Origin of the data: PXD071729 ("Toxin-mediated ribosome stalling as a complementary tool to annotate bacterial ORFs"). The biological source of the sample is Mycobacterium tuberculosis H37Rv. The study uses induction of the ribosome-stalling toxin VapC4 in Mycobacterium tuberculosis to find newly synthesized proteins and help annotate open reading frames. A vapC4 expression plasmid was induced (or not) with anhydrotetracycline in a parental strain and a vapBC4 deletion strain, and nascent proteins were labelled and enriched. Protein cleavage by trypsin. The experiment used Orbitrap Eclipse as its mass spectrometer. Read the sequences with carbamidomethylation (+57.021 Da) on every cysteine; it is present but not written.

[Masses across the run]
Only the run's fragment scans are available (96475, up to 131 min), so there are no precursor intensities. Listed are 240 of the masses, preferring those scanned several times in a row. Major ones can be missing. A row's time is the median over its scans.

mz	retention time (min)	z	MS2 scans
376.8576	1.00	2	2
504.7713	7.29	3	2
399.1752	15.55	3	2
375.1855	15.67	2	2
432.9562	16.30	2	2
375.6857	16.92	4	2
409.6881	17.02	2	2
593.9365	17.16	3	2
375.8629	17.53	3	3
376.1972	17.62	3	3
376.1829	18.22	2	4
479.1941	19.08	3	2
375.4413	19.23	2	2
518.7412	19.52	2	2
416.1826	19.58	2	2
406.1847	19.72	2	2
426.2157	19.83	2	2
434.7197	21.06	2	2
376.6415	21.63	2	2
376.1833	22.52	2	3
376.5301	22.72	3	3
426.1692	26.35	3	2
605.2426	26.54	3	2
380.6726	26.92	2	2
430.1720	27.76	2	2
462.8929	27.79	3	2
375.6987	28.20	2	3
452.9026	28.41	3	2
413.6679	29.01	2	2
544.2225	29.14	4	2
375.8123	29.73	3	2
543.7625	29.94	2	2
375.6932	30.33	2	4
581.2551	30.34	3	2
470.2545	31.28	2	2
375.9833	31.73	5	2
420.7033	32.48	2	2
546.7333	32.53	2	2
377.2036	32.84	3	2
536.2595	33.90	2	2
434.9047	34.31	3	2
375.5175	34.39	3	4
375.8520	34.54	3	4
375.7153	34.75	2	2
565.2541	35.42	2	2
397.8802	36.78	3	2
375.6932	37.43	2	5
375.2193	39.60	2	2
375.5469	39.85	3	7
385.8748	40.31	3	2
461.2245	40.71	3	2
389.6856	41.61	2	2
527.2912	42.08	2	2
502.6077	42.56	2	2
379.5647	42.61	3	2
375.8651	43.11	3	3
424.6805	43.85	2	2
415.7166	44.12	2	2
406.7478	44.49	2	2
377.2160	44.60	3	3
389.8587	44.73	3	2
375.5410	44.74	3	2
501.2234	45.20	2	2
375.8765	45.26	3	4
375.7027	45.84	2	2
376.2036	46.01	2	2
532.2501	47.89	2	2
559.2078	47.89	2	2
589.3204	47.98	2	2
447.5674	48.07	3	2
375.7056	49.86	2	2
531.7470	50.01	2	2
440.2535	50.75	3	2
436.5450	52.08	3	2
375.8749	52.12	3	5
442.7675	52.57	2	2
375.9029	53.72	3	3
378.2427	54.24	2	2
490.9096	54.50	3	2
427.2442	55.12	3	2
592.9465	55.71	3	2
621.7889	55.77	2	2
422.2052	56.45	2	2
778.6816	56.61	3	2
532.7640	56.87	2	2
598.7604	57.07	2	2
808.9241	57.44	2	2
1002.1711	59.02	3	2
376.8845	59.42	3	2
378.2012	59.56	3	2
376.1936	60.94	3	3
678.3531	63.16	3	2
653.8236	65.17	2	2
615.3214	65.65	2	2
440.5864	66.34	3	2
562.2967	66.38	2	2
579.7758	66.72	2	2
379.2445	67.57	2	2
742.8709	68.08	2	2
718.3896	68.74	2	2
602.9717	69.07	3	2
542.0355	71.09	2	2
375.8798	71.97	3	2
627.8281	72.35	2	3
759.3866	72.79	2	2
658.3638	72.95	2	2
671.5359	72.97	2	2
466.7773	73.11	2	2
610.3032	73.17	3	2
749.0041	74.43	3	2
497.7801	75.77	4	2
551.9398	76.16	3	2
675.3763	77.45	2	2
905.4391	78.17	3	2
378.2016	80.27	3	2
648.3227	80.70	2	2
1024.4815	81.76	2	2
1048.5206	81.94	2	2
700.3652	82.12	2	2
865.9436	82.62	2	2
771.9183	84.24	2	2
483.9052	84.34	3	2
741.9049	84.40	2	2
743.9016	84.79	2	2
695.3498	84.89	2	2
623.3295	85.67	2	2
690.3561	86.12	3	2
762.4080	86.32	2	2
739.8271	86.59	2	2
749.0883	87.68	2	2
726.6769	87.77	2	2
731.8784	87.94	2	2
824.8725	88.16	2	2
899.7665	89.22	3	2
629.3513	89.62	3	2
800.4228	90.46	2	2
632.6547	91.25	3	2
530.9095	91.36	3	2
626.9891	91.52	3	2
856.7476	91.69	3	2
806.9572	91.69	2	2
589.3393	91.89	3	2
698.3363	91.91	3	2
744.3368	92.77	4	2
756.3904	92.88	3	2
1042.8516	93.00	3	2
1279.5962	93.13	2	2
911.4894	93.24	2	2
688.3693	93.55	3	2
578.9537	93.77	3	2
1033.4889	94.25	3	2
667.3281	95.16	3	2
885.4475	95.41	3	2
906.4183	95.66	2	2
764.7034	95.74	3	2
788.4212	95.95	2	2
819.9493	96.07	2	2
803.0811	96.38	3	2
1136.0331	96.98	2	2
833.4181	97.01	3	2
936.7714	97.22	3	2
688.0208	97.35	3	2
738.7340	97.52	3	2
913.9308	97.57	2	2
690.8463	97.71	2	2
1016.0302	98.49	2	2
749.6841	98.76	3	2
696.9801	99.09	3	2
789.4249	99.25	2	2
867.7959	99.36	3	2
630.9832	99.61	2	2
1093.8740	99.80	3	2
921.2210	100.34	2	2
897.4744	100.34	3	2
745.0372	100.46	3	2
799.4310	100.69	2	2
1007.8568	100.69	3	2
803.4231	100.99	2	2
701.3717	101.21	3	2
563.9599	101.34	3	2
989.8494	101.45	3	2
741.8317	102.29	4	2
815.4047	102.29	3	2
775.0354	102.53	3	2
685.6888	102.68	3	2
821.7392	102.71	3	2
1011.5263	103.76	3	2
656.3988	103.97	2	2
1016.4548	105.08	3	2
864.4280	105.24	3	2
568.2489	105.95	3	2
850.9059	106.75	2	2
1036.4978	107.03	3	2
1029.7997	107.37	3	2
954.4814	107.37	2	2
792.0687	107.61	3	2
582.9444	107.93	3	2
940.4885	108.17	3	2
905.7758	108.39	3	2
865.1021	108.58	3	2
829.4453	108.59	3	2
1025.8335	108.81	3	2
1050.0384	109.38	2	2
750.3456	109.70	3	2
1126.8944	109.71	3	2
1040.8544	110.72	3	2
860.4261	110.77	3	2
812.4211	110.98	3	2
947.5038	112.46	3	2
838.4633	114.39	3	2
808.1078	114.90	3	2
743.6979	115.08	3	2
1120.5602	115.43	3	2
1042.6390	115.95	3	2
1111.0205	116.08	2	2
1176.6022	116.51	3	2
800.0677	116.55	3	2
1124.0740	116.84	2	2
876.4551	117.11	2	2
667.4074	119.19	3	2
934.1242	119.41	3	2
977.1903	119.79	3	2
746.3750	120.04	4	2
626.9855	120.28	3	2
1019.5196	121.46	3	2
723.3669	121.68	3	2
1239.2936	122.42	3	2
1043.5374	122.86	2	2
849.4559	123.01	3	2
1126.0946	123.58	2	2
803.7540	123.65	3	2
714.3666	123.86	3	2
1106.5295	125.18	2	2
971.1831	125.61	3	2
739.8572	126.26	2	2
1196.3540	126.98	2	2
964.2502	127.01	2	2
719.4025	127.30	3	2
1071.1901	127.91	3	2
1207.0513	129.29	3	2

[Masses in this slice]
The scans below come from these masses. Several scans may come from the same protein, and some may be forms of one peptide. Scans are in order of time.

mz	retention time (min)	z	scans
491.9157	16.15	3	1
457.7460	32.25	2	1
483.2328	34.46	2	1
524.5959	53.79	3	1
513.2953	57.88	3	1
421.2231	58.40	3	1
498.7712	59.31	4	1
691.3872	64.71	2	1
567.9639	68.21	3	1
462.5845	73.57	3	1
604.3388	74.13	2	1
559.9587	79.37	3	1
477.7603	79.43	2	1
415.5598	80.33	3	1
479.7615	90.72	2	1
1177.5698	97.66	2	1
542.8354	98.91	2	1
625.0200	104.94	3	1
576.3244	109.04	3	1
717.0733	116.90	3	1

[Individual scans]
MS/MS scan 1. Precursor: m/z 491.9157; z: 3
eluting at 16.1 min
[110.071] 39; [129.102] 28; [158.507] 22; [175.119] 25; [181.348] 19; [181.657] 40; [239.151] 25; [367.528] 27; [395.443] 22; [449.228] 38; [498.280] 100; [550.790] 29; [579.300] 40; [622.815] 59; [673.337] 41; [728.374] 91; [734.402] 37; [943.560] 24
Peaks accounted for: 110.071 is immonium H, 175.119 is y1, 449.228 is y12^3, 498.280 is y4, 550.790 is y9^2, 579.300 is y10^2, 622.815 is y11^2, 673.337 is y12^2, 734.402 is y6
Rank 1: GATSGHTQHVHSVR 99%
Source protein: Phosphoribosyl-AMP cyclohydrolase (hisI, P9WMM7)

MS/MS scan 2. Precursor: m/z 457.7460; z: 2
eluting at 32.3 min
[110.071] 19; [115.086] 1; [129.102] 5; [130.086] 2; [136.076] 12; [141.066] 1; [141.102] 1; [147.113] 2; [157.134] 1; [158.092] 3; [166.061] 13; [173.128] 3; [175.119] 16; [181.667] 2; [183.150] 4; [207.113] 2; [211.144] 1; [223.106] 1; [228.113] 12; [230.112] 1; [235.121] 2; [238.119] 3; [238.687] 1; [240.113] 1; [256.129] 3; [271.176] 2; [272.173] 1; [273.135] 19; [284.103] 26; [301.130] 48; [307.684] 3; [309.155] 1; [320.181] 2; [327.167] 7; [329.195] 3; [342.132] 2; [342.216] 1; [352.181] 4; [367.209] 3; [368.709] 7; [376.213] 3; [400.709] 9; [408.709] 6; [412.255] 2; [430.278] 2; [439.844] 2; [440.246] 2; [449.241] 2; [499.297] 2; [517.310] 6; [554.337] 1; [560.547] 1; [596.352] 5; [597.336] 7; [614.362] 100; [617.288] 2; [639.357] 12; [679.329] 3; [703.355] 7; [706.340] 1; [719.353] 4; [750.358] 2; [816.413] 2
Peaks accounted for: 110.071 is immonium H, 136.076 is immonium Y, 158.092 is y1-NH3, 175.119 is y1, 230.112 is internal-SAA, 235.121 is internal-HP, 238.119 is internal-PSA-H2O, 256.129 is internal-PSA, 271.176 is y2-NH3, 273.135 is a2, 301.130 is b2, 307.684 is y6^2, 327.167 is internal-PSAA, 342.216 is y3-NH3, 367.209 is y7-H2O^2, 376.213 is y7^2, 430.278 is y4, 499.297 is y5-H2O, 517.310 is y5, 596.352 is y6-H2O, 597.336 is y6-NH3, 614.362 is y6
Rank 1: YHPSAALR 90%
Source protein: Cytochrome bc1 complex cytochrome b subunit (qcrB, P9WP37)

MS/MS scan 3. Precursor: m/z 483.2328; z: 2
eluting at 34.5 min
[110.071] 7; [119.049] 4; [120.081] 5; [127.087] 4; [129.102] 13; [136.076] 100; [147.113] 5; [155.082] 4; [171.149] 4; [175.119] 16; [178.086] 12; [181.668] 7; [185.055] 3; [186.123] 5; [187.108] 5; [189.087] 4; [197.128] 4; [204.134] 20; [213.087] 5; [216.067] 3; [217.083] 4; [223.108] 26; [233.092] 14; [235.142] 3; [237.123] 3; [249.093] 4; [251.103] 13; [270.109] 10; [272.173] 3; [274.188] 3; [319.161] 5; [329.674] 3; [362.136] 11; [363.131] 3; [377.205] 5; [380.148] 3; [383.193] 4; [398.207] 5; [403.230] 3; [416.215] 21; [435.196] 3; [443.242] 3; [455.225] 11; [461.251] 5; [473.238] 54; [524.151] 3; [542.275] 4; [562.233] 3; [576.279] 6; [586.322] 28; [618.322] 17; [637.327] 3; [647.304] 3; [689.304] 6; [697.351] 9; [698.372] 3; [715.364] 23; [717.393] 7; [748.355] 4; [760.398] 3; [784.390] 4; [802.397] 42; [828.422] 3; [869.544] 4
Peaks accounted for: 127.087 is internal-GP-CO, 129.102 is y1-H2O, 136.076 is immonium Y, 147.113 is y1, 155.082 is internal-GP, 186.123 is y2-H2O, 187.108 is y2-NH3, 189.087 is internal-SE-CO, 204.134 is y2, 213.087 is internal-PD, 217.083 is internal-SE, 223.108 is a2, 233.092 is b2-H2O, 237.123 is y5^2, 251.103 is b2, 270.109 is internal-GPD, 319.161 is y3, 362.136 is b3-H2O, 380.148 is b3, 383.193 is internal-LGPD, 398.207 is y4-H2O, 416.215 is y4, 455.225 is y5-H2O, 473.238 is y5, 586.322 is y6, 647.304 is b6, 697.351 is y7-H2O, 715.364 is y7, 784.390 is y8-H2O, 802.397 is y8
Rank 1: YSELGPDGK 99%
Source protein: Intracellular chorismate mutase (Rv0948c, P9WIC1)

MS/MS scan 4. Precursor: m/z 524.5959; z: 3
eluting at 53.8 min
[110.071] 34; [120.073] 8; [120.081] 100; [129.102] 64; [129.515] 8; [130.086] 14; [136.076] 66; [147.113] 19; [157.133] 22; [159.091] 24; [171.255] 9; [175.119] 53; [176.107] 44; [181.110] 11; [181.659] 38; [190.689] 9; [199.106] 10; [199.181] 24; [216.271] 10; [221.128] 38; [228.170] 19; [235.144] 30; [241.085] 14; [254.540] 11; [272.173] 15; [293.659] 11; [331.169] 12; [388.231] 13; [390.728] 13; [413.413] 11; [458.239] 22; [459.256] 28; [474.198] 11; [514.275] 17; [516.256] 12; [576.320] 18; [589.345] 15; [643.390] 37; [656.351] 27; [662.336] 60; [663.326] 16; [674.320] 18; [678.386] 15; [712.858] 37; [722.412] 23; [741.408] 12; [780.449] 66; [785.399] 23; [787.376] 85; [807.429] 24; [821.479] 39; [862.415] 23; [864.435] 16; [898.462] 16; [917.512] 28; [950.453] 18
Peaks accounted for: 110.071 is immonium H, 120.081 is immonium F, 136.076 is immonium Y, 175.119 is y1, 221.128 is a2, 390.728 is y6^2, 459.256 is y7^2, 643.390 is y5, 662.336 is y11^2, 712.858 is y12^2, 780.449 is y6, 917.512 is y7
Rank 1: FTGDYAHHNLLQR 99%
Source protein: Cytochrome bc1 complex cytochrome b subunit (qcrB, P9WP37)

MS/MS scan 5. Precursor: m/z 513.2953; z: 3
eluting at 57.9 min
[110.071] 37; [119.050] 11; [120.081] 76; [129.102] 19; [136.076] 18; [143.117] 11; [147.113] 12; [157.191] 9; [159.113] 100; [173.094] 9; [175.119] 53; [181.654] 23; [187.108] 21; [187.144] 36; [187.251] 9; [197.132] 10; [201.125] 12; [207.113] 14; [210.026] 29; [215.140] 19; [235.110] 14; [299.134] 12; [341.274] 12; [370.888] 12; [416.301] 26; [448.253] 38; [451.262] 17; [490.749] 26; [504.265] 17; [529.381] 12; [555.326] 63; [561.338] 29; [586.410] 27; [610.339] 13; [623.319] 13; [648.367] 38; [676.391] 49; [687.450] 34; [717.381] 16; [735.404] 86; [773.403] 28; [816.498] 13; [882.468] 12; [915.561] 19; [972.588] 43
Peaks accounted for: 110.071 is immonium H, 159.113 is a2, 175.119 is y1, 187.108 is b2, 416.301 is y3, 451.262 is y12^3, 529.381 is y4, 555.326 is y10^2, 586.410 is y5, 623.319 is b6, 676.391 is y12^2, 687.450 is y6, 816.498 is y7, 915.561 is y8, 972.588 is y9
Rank 1: SVLEHGVETGIIKR 99%
Source protein: Cytochrome bc1 complex cytochrome b subunit (qcrB, P9WP37)
Further peaks fit a co-eluting peptide: SGFSSISVSR, 2+, precursor 513.77. Ions: 448.253 is y4, 561.338 is y5, 648.367 is y6, 735.404 is y7, 882.468 is y8

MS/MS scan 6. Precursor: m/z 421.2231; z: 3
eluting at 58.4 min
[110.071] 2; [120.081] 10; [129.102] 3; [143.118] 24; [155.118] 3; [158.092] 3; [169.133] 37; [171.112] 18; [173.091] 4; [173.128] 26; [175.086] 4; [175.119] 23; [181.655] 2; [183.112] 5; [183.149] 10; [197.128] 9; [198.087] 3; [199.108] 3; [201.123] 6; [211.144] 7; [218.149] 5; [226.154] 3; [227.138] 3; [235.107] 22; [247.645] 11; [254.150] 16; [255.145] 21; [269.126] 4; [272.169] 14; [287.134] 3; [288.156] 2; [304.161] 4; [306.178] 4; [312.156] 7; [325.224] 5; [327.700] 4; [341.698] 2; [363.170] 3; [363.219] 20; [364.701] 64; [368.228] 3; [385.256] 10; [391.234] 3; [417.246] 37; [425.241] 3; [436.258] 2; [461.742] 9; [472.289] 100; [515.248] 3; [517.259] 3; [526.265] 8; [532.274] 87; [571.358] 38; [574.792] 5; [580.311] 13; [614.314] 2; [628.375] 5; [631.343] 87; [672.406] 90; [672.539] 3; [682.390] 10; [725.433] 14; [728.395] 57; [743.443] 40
Peaks accounted for: 158.092 is y1-NH3, 175.119 is y1, 183.149 is a2, 211.144 is b2, 247.645 is y3^2, 461.742 is y7^2, 517.259 is y8-H2O^2, 526.265 is y8^2, 574.792 is y9^2
Rank 1: LPEALEDYRR 90%
Source protein: 2,4-diaminopentanoate dehydrogenase C-terminal domain-containing protein (Rv0926c, I6WZS8)
Further peaks fit a co-eluting peptide: LPVDLER, 2+, precursor 421.24. Ions: 304.161 is y2, 417.246 is y3, 425.241 is b4, 532.274 is y4, 631.343 is y5, 728.395 is y6

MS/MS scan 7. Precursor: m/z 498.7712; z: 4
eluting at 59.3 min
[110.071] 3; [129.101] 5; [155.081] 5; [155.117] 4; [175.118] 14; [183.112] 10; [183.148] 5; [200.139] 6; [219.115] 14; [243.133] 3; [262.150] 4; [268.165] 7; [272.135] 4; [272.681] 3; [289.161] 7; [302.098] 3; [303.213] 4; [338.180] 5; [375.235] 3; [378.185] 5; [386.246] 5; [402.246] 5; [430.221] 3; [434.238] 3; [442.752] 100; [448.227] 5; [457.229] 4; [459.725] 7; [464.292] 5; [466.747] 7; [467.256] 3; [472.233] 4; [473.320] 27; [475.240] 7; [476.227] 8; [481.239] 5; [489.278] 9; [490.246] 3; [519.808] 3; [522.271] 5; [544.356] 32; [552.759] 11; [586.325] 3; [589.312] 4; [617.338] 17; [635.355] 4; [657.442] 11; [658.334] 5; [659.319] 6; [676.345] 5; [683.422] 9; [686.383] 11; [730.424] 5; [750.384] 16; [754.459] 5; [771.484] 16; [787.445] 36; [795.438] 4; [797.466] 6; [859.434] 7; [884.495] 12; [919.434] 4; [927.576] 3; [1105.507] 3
Peaks accounted for: 110.071 is immonium H, 175.118 is y1, 200.139 is a2, 272.681 is y5^2, 302.098 is internal-DEG, 303.213 is y2, 338.180 is b3-H2O, 386.246 is y7^2, 459.725 is b8-H2O^2, 464.292 is y9^2, 473.320 is y4, 475.240 is b4-H2O, 476.227 is b4-NH3, 519.808 is y10-H2O^2, 544.356 is y5, 552.759 is b10-H2O^2, 586.325 is y11^2, 589.312 is b5-NH3, 657.442 is y6, 659.319 is b12-H2O^2, 676.345 is b6-NH3, 754.459 is y7-NH3, 771.484 is y7, 919.434 is b8-NH3, 927.576 is y9
Rank 1: QVQHLSQDEGVNLAGIKR 90%
Source protein: Probable heat shock protein transcriptional repressor HspR (MerR family) (hspR, O06302)
Further peaks fit a co-eluting peptide: LPGLQSVQR, 2+, precursor 499.29. Ions: 268.165 is b3, 402.246 is y3, 489.278 is y4, 617.338 is y5, 730.424 is y6, 787.445 is y7, 884.495 is y8

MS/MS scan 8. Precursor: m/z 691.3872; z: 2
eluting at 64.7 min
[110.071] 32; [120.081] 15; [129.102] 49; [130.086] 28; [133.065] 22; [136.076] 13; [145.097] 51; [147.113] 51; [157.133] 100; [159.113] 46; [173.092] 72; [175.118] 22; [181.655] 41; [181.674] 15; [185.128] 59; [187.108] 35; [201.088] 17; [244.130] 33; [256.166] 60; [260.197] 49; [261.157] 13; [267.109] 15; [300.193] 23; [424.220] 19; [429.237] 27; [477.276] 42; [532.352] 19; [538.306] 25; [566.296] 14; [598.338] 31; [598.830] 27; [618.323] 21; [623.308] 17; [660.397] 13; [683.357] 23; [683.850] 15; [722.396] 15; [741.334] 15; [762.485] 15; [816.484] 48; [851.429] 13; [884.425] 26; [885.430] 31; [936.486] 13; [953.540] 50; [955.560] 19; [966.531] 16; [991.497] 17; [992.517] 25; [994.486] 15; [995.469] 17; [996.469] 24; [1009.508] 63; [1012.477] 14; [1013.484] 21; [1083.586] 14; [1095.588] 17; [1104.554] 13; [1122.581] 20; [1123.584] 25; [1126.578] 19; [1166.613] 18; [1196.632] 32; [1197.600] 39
Against scan 5, the neutral mass is about 156.10 Da lighter. Shared peaks include scan 5's b2 and b6. Moved by the same mass, divided by the ion's charge: scan 5's y3 to 260.197 (y2 here), y7 to 660.397 (y6 here), y9 to 816.484 (y8 here), y10^2 to 477.276 (y9^2 here), y12^2 to 598.338 (y11^2 here).
Peaks accounted for: 110.071 is immonium H, 129.102 is y1-H2O, 130.086 is y1-NH3, 147.113 is y1, 159.113 is a2, 187.108 is b2, 260.197 is y2, 300.193 is b3, 429.237 is b4, 477.276 is y9^2, 566.296 is b5, 598.338 is y11^2, 623.308 is b6, 660.397 is y6, 722.396 is b7, 816.484 is y8, 851.429 is b8, 953.540 is y9, 991.497 is b10-H2O, 1009.508 is b10, 1104.554 is b11-H2O, 1122.581 is b11, 1123.584 is b11 M+1
Rank 1: SVLEHGVETGIIK 99%
Source protein: Cytochrome bc1 complex cytochrome b subunit (qcrB, P9WP37)

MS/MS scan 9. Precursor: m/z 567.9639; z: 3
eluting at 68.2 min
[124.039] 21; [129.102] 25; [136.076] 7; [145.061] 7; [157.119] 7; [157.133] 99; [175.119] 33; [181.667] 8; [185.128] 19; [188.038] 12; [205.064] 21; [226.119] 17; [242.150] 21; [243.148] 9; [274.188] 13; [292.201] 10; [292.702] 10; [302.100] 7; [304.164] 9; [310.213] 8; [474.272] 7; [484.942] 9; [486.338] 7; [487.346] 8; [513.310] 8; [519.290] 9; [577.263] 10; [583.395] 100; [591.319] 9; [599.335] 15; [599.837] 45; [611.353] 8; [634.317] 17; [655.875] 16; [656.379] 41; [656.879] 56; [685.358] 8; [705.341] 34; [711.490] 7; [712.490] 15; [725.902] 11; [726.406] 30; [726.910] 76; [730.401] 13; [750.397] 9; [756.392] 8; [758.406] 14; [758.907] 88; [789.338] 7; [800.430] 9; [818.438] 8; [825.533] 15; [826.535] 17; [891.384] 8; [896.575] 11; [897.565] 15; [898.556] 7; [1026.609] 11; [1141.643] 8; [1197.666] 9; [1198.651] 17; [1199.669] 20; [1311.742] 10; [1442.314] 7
Peaks accounted for: 175.119 is y1, 274.188 is y2, 519.290 is y5, 634.317 is y6, 756.392 is b8, 800.430 is y8-H2O, 818.438 is y8
Rank 1: AGKDAAELAGLADSTGVR 90%
Source protein: 2,4-diaminopentanoate dehydrogenase C-terminal domain-containing protein (Rv0926c, I6WZS8)
Further peaks fit a co-eluting peptide: ALGM[Oxidation]LGDEANKPLVVR, 3+, precursor 566.98. Ions: 185.128 is b2, 242.150 is b3, 486.338 is y4, 583.395 is y5, 711.490 is y6, 825.533 is y7, 896.575 is y8, 1197.666 is y11

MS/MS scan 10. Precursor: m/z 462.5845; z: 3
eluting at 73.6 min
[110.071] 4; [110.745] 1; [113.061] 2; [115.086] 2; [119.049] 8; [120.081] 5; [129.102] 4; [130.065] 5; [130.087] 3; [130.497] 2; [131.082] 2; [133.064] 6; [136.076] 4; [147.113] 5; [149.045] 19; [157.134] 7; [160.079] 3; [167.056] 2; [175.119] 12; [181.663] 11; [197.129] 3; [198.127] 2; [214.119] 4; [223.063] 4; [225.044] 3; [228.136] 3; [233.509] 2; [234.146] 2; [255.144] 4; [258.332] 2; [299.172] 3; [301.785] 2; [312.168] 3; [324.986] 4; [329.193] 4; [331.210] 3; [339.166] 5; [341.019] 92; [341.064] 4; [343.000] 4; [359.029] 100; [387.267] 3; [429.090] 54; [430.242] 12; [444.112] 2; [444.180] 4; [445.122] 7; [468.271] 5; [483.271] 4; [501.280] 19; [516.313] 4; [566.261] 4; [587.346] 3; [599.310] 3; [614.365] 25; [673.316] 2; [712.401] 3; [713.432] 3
Peaks accounted for: 131.082 is a2, 175.119 is y1, 255.144 is y2-NH3, 299.172 is y6-NH3^2, 312.168 is y3-NH3, 329.193 is y3, 430.242 is y4, 483.271 is y5-H2O, 501.280 is y5, 614.365 is y6, 673.316 is b7, 713.432 is y7
Rank 1: ASTDLNAVLATGPR 90%
Source protein: 2,4-diaminopentanoate dehydrogenase C-terminal domain-containing protein (Rv0926c, I6WZS8)

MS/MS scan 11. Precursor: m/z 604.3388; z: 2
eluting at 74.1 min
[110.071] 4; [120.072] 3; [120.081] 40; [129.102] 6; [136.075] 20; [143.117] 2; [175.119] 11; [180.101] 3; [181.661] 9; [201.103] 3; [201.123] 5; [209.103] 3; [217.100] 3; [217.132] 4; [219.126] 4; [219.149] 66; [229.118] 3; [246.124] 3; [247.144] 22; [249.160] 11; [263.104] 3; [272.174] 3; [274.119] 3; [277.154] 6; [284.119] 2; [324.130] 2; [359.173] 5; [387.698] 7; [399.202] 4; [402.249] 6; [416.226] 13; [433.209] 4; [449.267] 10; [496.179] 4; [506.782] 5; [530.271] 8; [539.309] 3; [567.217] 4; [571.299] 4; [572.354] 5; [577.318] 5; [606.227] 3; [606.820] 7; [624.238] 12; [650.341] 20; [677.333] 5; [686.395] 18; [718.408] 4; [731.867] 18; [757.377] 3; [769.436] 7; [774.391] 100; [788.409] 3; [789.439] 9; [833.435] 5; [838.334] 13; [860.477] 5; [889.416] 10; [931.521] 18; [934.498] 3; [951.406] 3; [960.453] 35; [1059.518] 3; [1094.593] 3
Peaks accounted for: 136.075 is immonium Y, 175.119 is y1, 249.160 is a2, 277.154 is b2, 718.408 is y6, 789.439 is y7, 860.477 is y8, 931.521 is y9, 1094.593 is y10
Rank 1: IYAAATDLITR 90%
Source protein: Possible transcriptional regulatory protein (Rv1776c, O33179)
Further peaks fit a co-eluting peptide: FVADPFNPGSR, 2+, precursor 603.80. Ions: 247.144 is b2, 416.226 is y4, 433.209 is b4, 530.271 is y5, 677.333 is b6, 774.391 is y7, 889.416 is y8, 960.453 is y9, 1059.518 is y10

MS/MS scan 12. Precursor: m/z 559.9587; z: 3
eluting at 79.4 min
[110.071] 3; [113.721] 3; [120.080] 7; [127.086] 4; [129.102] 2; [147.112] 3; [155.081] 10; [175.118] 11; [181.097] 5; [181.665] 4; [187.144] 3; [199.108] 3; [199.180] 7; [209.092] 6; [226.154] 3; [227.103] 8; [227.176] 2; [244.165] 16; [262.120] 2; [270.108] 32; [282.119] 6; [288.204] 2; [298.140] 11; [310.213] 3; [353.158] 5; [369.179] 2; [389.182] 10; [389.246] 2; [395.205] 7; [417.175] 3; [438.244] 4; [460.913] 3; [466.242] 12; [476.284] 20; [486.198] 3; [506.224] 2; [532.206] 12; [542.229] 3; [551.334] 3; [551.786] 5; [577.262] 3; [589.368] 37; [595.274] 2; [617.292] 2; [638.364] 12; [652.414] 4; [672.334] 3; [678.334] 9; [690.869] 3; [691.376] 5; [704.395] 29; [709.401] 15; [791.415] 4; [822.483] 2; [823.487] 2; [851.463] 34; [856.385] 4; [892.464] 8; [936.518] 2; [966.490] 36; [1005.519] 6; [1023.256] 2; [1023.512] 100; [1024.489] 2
Peaks accounted for: 110.071 is immonium H, 120.080 is immonium F, 129.102 is y1-H2O, 147.112 is y1, 199.108 is a2, 209.092 is b2-H2O, 226.154 is y2-H2O, 227.103 is b2, 244.165 is y2, 298.140 is b3, 460.913 is y13^3, 506.224 is b5-H2O, 551.334 is y5, 577.262 is b6-H2O, 595.274 is b6, 638.364 is y6, 690.869 is y13^2, 691.376 is y13^2 M+1, 709.401 is y7, 822.483 is y8, 856.385 is b8, 936.518 is y9
Rank 1: EPAPEAFNIASGHIPK 99%
Source protein: 2,4-diaminopentanoate dehydrogenase C-terminal domain-containing protein (Rv0926c, I6WZS8)

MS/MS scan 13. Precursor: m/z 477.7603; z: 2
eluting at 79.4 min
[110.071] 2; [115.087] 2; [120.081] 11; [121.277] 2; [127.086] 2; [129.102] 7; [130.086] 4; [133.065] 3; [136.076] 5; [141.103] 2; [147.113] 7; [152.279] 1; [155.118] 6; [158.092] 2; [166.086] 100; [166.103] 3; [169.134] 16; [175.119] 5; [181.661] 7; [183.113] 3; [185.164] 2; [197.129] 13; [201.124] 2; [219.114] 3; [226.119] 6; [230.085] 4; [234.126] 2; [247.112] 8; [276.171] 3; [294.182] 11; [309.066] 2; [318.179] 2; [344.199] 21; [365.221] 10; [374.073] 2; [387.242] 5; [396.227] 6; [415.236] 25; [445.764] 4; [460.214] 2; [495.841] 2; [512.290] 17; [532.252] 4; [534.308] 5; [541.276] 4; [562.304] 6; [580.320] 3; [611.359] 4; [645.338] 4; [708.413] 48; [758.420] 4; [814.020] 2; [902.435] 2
Peaks accounted for: 120.081 is immonium F, 129.102 is y1-H2O, 130.086 is y1-NH3, 147.113 is y1, 183.113 is b2-CH4SO, 219.114 is a2, 247.112 is b2, 276.171 is y2-H2O, 294.182 is y2, 344.199 is internal-PVF, 365.221 is y3, 415.236 is internal-PVFA, 445.764 is precursor-CH4SO^2, 512.290 is y4, 562.304 is internal-PVFAF, 611.359 is y5, 708.413 is y6
Rank 1: VM[Oxidation]PVFAFK 99%
Source protein: Cytochrome bc1 complex cytochrome b subunit (qcrB, P9WP37)

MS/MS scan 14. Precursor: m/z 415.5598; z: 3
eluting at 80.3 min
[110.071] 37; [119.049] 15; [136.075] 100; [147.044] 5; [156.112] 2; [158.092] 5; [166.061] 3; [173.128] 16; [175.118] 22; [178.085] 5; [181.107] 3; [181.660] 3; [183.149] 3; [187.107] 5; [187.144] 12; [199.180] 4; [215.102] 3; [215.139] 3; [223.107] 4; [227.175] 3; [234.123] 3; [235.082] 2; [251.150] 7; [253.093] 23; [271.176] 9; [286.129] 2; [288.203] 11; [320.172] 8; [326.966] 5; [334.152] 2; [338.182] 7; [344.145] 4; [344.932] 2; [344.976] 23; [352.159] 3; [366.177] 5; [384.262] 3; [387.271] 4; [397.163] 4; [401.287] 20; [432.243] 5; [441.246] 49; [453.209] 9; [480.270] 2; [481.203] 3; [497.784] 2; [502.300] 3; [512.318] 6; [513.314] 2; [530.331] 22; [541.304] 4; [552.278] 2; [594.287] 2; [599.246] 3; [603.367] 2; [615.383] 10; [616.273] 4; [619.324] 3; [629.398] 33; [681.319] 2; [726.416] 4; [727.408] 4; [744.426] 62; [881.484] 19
Peaks accounted for: 110.071 is immonium H, 136.075 is immonium Y, 158.092 is y1-NH3, 175.118 is y1, 187.107 is internal-DV-CO, 199.180 is internal-LL-CO, 215.102 is internal-DV, 223.107 is a2, 227.175 is internal-LL, 251.150 is internal-LH, 253.093 is internal-HD, 271.176 is y2-NH3, 288.203 is y2, 320.172 is internal-SLH-H2O, 338.182 is internal-SLH, 344.145 is internal-DVE, 352.159 is internal-HDV, 366.177 is internal-LHD, 384.262 is y3-NH3, 401.287 is y3, 432.243 is y7-H2O^2, 441.246 is y7^2, 453.209 is internal-SLHD, 481.203 is internal-HDVE, 497.784 is y8^2, 512.318 is y4-H2O, 530.331 is y4, 541.304 is y9^2, 616.273 is b5, 629.398 is y5, 726.416 is y6-H2O, 744.426 is y6, 881.484 is y7
Rank 1: YSLHDVELLR 99%
Source protein: Probable heat shock protein transcriptional repressor HspR (MerR family) (hspR, O06302)

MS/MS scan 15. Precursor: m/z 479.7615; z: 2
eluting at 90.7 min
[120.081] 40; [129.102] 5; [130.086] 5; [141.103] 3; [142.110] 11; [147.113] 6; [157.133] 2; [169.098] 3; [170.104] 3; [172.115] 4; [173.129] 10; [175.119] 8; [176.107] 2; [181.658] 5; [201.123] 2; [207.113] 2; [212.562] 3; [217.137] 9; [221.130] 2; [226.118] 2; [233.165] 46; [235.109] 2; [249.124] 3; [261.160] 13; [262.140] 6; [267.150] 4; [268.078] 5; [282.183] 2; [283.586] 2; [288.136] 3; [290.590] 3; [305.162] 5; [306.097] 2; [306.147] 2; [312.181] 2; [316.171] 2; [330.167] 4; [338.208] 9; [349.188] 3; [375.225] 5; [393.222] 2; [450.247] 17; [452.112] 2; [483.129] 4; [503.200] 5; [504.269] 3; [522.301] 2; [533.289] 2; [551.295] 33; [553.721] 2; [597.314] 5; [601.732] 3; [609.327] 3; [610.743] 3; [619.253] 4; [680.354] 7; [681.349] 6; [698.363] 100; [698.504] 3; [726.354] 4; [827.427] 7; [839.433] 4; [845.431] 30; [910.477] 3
Peaks accounted for: 120.081 is immonium F, 175.119 is y1, 221.130 is internal-FT-CO, 233.165 is a2, 249.124 is internal-FT, 261.160 is b2, 288.136 is internal-FTG-H2O, 305.162 is y2-NH3, 306.147 is internal-FTG, 393.222 is y3, 450.247 is y4, 533.289 is y5-H2O, 551.295 is y5, 680.354 is y6-H2O, 698.363 is y6, 827.427 is y7-H2O, 845.431 is y7
Rank 1: IFFTGAFR 99%
Source protein: Cytochrome bc1 complex cytochrome b subunit (qcrB, P9WP37)
Further peaks fit a co-eluting peptide: MIALPALEGVEHR, 3+, precursor 479.26. Ions: 312.181 is y2, 316.171 is b3, 597.314 is y5, 726.354 is y6, 839.433 is y7, 910.477 is y8

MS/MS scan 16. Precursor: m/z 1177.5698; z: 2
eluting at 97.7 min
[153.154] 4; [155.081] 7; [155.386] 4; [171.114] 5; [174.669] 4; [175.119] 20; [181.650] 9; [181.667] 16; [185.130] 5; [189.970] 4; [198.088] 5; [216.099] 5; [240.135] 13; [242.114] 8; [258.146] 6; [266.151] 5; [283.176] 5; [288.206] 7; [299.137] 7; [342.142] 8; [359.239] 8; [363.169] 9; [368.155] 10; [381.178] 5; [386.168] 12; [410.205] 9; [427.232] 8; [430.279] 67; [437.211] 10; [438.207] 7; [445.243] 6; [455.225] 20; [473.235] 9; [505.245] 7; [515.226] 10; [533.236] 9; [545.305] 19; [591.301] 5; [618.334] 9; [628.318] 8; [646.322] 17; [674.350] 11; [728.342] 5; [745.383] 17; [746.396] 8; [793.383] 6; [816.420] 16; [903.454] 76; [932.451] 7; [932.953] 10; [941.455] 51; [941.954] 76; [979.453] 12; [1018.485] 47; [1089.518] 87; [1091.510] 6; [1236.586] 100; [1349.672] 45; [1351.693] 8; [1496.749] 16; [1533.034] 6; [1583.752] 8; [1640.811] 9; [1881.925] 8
Peaks accounted for: 155.081 is internal-PG, 171.114 is b2, 175.119 is y1, 185.130 is internal-AL, 198.088 is internal-GSA-H2O, 216.099 is internal-GSA, 240.135 is b3-H2O, 242.114 is internal-GSP, 258.146 is b3, 288.206 is y2, 299.137 is internal-GSPG, 359.239 is y3, 386.168 is internal-PGSGS, 430.279 is y4, 445.243 is a6, 455.225 is b6-H2O, 473.235 is b6, 533.236 is internal-PGSGSF, 545.305 is y5, 674.350 is y6, 745.383 is y7, 816.420 is y8, 903.454 is y9, 932.451 is y19-H2O^2, 932.953 is y19-NH3^2, 941.455 is y19^2, 941.954 is y19^2 M+1, 1018.485 is y10, 1089.518 is y11, 1236.586 is y12, 1349.672 is y13, 1496.749 is y14, 1583.752 is y15, 1640.811 is y16, 1881.925 is y19
Rank 1: LGSAGSPGSGSFLFADSAAEDAALR 99%
Source protein: Cytochrome bc1 complex cytochrome b subunit (qcrB, P9WP37)

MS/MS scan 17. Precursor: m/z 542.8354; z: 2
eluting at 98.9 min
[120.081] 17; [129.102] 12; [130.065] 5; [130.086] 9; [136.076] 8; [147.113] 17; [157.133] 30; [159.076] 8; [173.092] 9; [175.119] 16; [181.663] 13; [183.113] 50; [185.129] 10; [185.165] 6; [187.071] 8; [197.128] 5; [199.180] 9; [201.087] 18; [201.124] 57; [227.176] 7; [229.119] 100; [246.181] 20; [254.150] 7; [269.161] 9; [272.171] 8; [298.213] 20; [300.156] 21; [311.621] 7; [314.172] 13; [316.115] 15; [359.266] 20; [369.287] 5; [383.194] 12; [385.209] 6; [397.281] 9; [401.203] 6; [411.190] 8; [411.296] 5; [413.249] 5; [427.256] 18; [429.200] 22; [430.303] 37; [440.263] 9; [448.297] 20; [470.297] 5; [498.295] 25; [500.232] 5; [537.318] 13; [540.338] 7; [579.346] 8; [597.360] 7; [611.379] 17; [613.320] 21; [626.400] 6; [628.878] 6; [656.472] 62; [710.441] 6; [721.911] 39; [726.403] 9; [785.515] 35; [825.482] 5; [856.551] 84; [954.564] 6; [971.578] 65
Peaks accounted for: 129.102 is y1-H2O, 130.086 is y1-NH3, 147.113 is y1, 157.133 is internal-LA-CO, 159.076 is internal-DA-CO, 173.092 is internal-AE-CO, 185.129 is internal-LA, 187.071 is internal-DA, 199.180 is internal-IL-CO, 201.087 is internal-AE, 201.124 is a2, 227.176 is internal-IL, 229.119 is b2, 246.181 is y2, 298.213 is internal-ILA, 300.156 is b3, 314.172 is internal-AEI, 316.115 is internal-DAE, 359.266 is y3, 397.281 is internal-LALV, 401.203 is a4, 411.190 is b4-H2O, 411.296 is internal-ILAL, 427.256 is internal-AEIL, 429.200 is b4, 430.303 is y4, 656.472 is y6, 726.403 is b7, 785.515 is y7, 856.551 is y8, 971.578 is y9
Rank 1: LDAEILALVK 99%
Source protein: Intracellular chorismate mutase (Rv0948c, P9WIC1)

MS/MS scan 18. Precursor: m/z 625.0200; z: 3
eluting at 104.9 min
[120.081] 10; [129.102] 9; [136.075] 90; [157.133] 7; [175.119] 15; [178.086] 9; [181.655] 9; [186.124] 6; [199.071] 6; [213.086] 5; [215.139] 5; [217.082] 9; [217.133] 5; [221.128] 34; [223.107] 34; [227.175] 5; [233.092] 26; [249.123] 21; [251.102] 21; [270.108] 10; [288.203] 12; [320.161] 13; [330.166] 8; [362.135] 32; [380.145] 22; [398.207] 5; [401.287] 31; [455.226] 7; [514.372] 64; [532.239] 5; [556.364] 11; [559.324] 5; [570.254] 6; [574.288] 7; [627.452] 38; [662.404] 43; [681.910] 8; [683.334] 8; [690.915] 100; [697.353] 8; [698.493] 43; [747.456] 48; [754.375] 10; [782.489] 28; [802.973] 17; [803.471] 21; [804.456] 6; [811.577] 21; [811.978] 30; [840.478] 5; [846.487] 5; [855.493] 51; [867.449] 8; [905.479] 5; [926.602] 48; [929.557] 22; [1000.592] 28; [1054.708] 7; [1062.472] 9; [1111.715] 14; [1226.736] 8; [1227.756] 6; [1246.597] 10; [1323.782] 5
Against scan 3, this peptide measures about 907.59 Da heavier. Recurring here: scan 3's b2 and b3. Moved by the same mass, divided by the ion's charge: scan 3's y2 to 1111.715 (y10 here), y3 to 1226.736 (y11 here), y5^2 to 690.915 (y13^2 here).
Peaks accounted for: 136.075 is immonium Y, 175.119 is y1, 186.124 is internal-GK, 199.071 is internal-SE-H2O, 213.086 is internal-PD, 217.082 is internal-SE, 223.107 is a2, 227.175 is internal-IL, 233.092 is b2-H2O, 251.102 is b2, 270.108 is internal-GPD, 288.203 is y2, 330.166 is internal-SEL, 362.135 is b3-H2O, 380.145 is b3, 401.287 is y3, 514.372 is y4, 532.239 is b5-H2O, 556.364 is y10^2, 627.452 is y5, 662.404 is y12^2, 681.910 is y13-H2O^2, 690.915 is y13^2, 698.493 is y6, 747.456 is y14^2, 802.973 is y15-H2O^2, 803.471 is y15-NH3^2, 811.577 is y7, 811.978 is y15^2, 846.487 is y16-H2O^2, 855.493 is y16^2, 926.602 is y8, 1062.472 is b10, 1111.715 is y10, 1226.736 is y11, 1246.597 is b12
Rank 1: YSELGPDGKDLAILLLR 99%
Source protein: Intracellular chorismate mutase (Rv0948c, P9WIC1)
Further peaks fit a co-eluting peptide: TFAFGVPLLQR, 2+, precursor 624.86. Ions: 249.123 is b2, 320.161 is b3, 782.489 is y7, 929.557 is y8, 1000.592 is y9

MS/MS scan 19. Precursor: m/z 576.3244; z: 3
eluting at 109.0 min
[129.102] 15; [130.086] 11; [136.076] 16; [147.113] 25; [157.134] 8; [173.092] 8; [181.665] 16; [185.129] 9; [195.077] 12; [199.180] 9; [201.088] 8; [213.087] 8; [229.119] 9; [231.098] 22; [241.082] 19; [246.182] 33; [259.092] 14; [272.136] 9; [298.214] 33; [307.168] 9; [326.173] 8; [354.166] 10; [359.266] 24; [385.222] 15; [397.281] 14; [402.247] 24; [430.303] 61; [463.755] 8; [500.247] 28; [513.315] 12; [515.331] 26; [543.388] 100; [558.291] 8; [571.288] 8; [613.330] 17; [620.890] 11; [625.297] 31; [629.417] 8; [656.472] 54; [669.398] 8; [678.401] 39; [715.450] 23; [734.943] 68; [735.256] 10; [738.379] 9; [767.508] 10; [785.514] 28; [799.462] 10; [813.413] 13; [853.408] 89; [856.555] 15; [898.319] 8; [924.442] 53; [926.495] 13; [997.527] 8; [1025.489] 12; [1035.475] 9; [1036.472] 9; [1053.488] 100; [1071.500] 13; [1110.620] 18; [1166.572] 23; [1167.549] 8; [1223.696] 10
Compared with scan 17, the neutral mass is about 642.30 Da heavier. The peaks in common include scan 17's y1, y2, y3, y4, y6, y7 and y8. Shifted by that mass: scan 17's b4 to 1071.500 (b9 here).
Peaks accounted for: 129.102 is y1-H2O, 130.086 is y1-NH3, 147.113 is y1, 157.134 is internal-LA-CO, 173.092 is internal-AE-CO, 185.129 is internal-LA, 201.088 is internal-AE, 229.119 is internal-ID, 231.098 is a2, 241.082 is b2-H2O, 246.182 is y2, 259.092 is b2, 272.136 is internal-DR, 298.214 is internal-ILA, 354.166 is b3-H2O, 359.266 is y3, 385.222 is internal-IDR, 397.281 is internal-LALV, 430.303 is y4, 500.247 is internal-DRLD, 543.388 is y5, 620.890 is y11^2, 625.297 is b5-H2O, 656.472 is y6, 669.398 is y12-H2O^2, 678.401 is y12^2, 734.943 is y13^2, 738.379 is b6-H2O, 767.508 is y7-H2O, 785.514 is y7, 799.462 is y14^2, 853.408 is b7-H2O, 856.555 is y8, 924.442 is b8-H2O, 1053.488 is b9-H2O, 1071.500 is b9, 1166.572 is b10-H2O, 1167.549 is b10-NH3
Rank 1: EEIDRLDAEILALVK 99%
Source protein: Intracellular chorismate mutase (Rv0948c, P9WIC1)

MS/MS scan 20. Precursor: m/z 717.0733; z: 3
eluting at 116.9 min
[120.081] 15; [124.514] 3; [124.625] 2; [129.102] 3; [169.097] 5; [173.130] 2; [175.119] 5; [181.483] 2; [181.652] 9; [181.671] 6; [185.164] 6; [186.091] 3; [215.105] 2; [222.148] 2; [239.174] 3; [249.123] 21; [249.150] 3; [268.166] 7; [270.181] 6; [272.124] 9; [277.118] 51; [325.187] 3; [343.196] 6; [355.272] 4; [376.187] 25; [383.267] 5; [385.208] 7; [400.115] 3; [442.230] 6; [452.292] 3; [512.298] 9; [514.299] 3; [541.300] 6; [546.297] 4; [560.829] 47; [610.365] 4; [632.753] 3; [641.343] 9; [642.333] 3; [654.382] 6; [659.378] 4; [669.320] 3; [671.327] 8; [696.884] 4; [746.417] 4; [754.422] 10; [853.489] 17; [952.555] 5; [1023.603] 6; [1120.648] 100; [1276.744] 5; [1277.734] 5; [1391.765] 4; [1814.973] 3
Peaks accounted for: 120.081 is immonium F, 169.097 is internal-PA, 175.119 is y1, 215.105 is internal-VD, 249.123 is a2, 268.166 is internal-VPA, 270.181 is internal-VLG, 272.124 is internal-VDG, 277.118 is b2, 325.187 is internal-GVPA, 376.187 is b3, 383.267 is internal-VLGL, 385.208 is internal-GLVD, 512.298 is y4, 546.297 is b5, 560.829 is y10^2, 610.365 is y11^2, 641.343 is y5, 659.378 is b6, 754.422 is y6, 853.489 is y7, 952.555 is y8, 1023.603 is y9, 1120.648 is y10, 1276.744 is y12, 1391.765 is y13
Rank 1: FEVLGLVDGVPAVVLEHVTR 99%
Source protein: 2,4-diaminopentanoate dehydrogenase C-terminal domain-containing protein (Rv0926c, I6WZS8)

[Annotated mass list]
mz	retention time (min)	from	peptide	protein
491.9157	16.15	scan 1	GATSGHTQHVHSVR	hisI
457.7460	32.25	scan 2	YHPSAALR	qcrB
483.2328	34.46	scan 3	YSELGPDGK	Rv0948c
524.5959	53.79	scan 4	FTGDYAHHNLLQR	qcrB
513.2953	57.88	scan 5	SVLEHGVETGIIKR	qcrB
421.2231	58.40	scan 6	LPEALEDYRR	2,4-diaminopentanoate dehydrogenase C-terminal domain-containing protein (I6WZS8)
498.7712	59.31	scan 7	QVQHLSQDEGVNLAGIKR	hspR
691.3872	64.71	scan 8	SVLEHGVETGIIK	qcrB
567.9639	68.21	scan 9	AGKDAAELAGLADSTGVR	2,4-diaminopentanoate dehydrogenase C-terminal domain-containing protein (I6WZS8)
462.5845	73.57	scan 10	ASTDLNAVLATGPR	2,4-diaminopentanoate dehydrogenase C-terminal domain-containing protein (I6WZS8)
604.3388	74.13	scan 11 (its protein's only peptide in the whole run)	IYAAATDLITR	Possible transcriptional regulatory protein (O33179) (rests on one peptide)
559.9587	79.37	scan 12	EPAPEAFNIASGHIPK	2,4-diaminopentanoate dehydrogenase C-terminal domain-containing protein (I6WZS8)
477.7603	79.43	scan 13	VM[Oxidation]PVFAFK	qcrB
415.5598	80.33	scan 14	YSLHDVELLR	hspR
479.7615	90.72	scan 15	IFFTGAFR	qcrB
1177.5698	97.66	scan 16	LGSAGSPGSGSFLFADSAAEDAALR	qcrB
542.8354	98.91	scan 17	LDAEILALVK	Rv0948c
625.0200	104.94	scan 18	YSELGPDGKDLAILLLR	Rv0948c
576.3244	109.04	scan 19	EEIDRLDAEILALVK	Rv0948c
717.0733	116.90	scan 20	FEVLGLVDGVPAVVLEHVTR	2,4-diaminopentanoate dehydrogenase C-terminal domain-containing protein (I6WZS8)

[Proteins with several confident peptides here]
- Scans 2, 4, 5, 8, 13, 15 and 16: 7 peptides of Cytochrome bc1 complex cytochrome b subunit (qcrB, P9WP37). These scans cover residues 25-32, 132-139, 258-265, 359-371, 444-457 and 496-520 of its 549 residues.
- Scans 3, 17, 18 and 19: 4 peptides of Intracellular chorismate mutase (Rv0948c, P9WIC1). These scans cover residues 34-48 and 81-97 of its 105 residues.
- Scans 6, 9, 10, 12 and 20: 5 peptides of 2,4-diaminopentanoate dehydrogenase C-terminal domain-containing protein (Rv0926c, I6WZS8). These scans cover residues 40-71, 83-92, 230-245 and 253-272 of its 358 residues.
- Scans 7 and 14: 2 peptides of Probable heat shock protein transcriptional repressor HspR (MerR family) (hspR, O06302). These scans cover residues 50-77 of its 126 residues.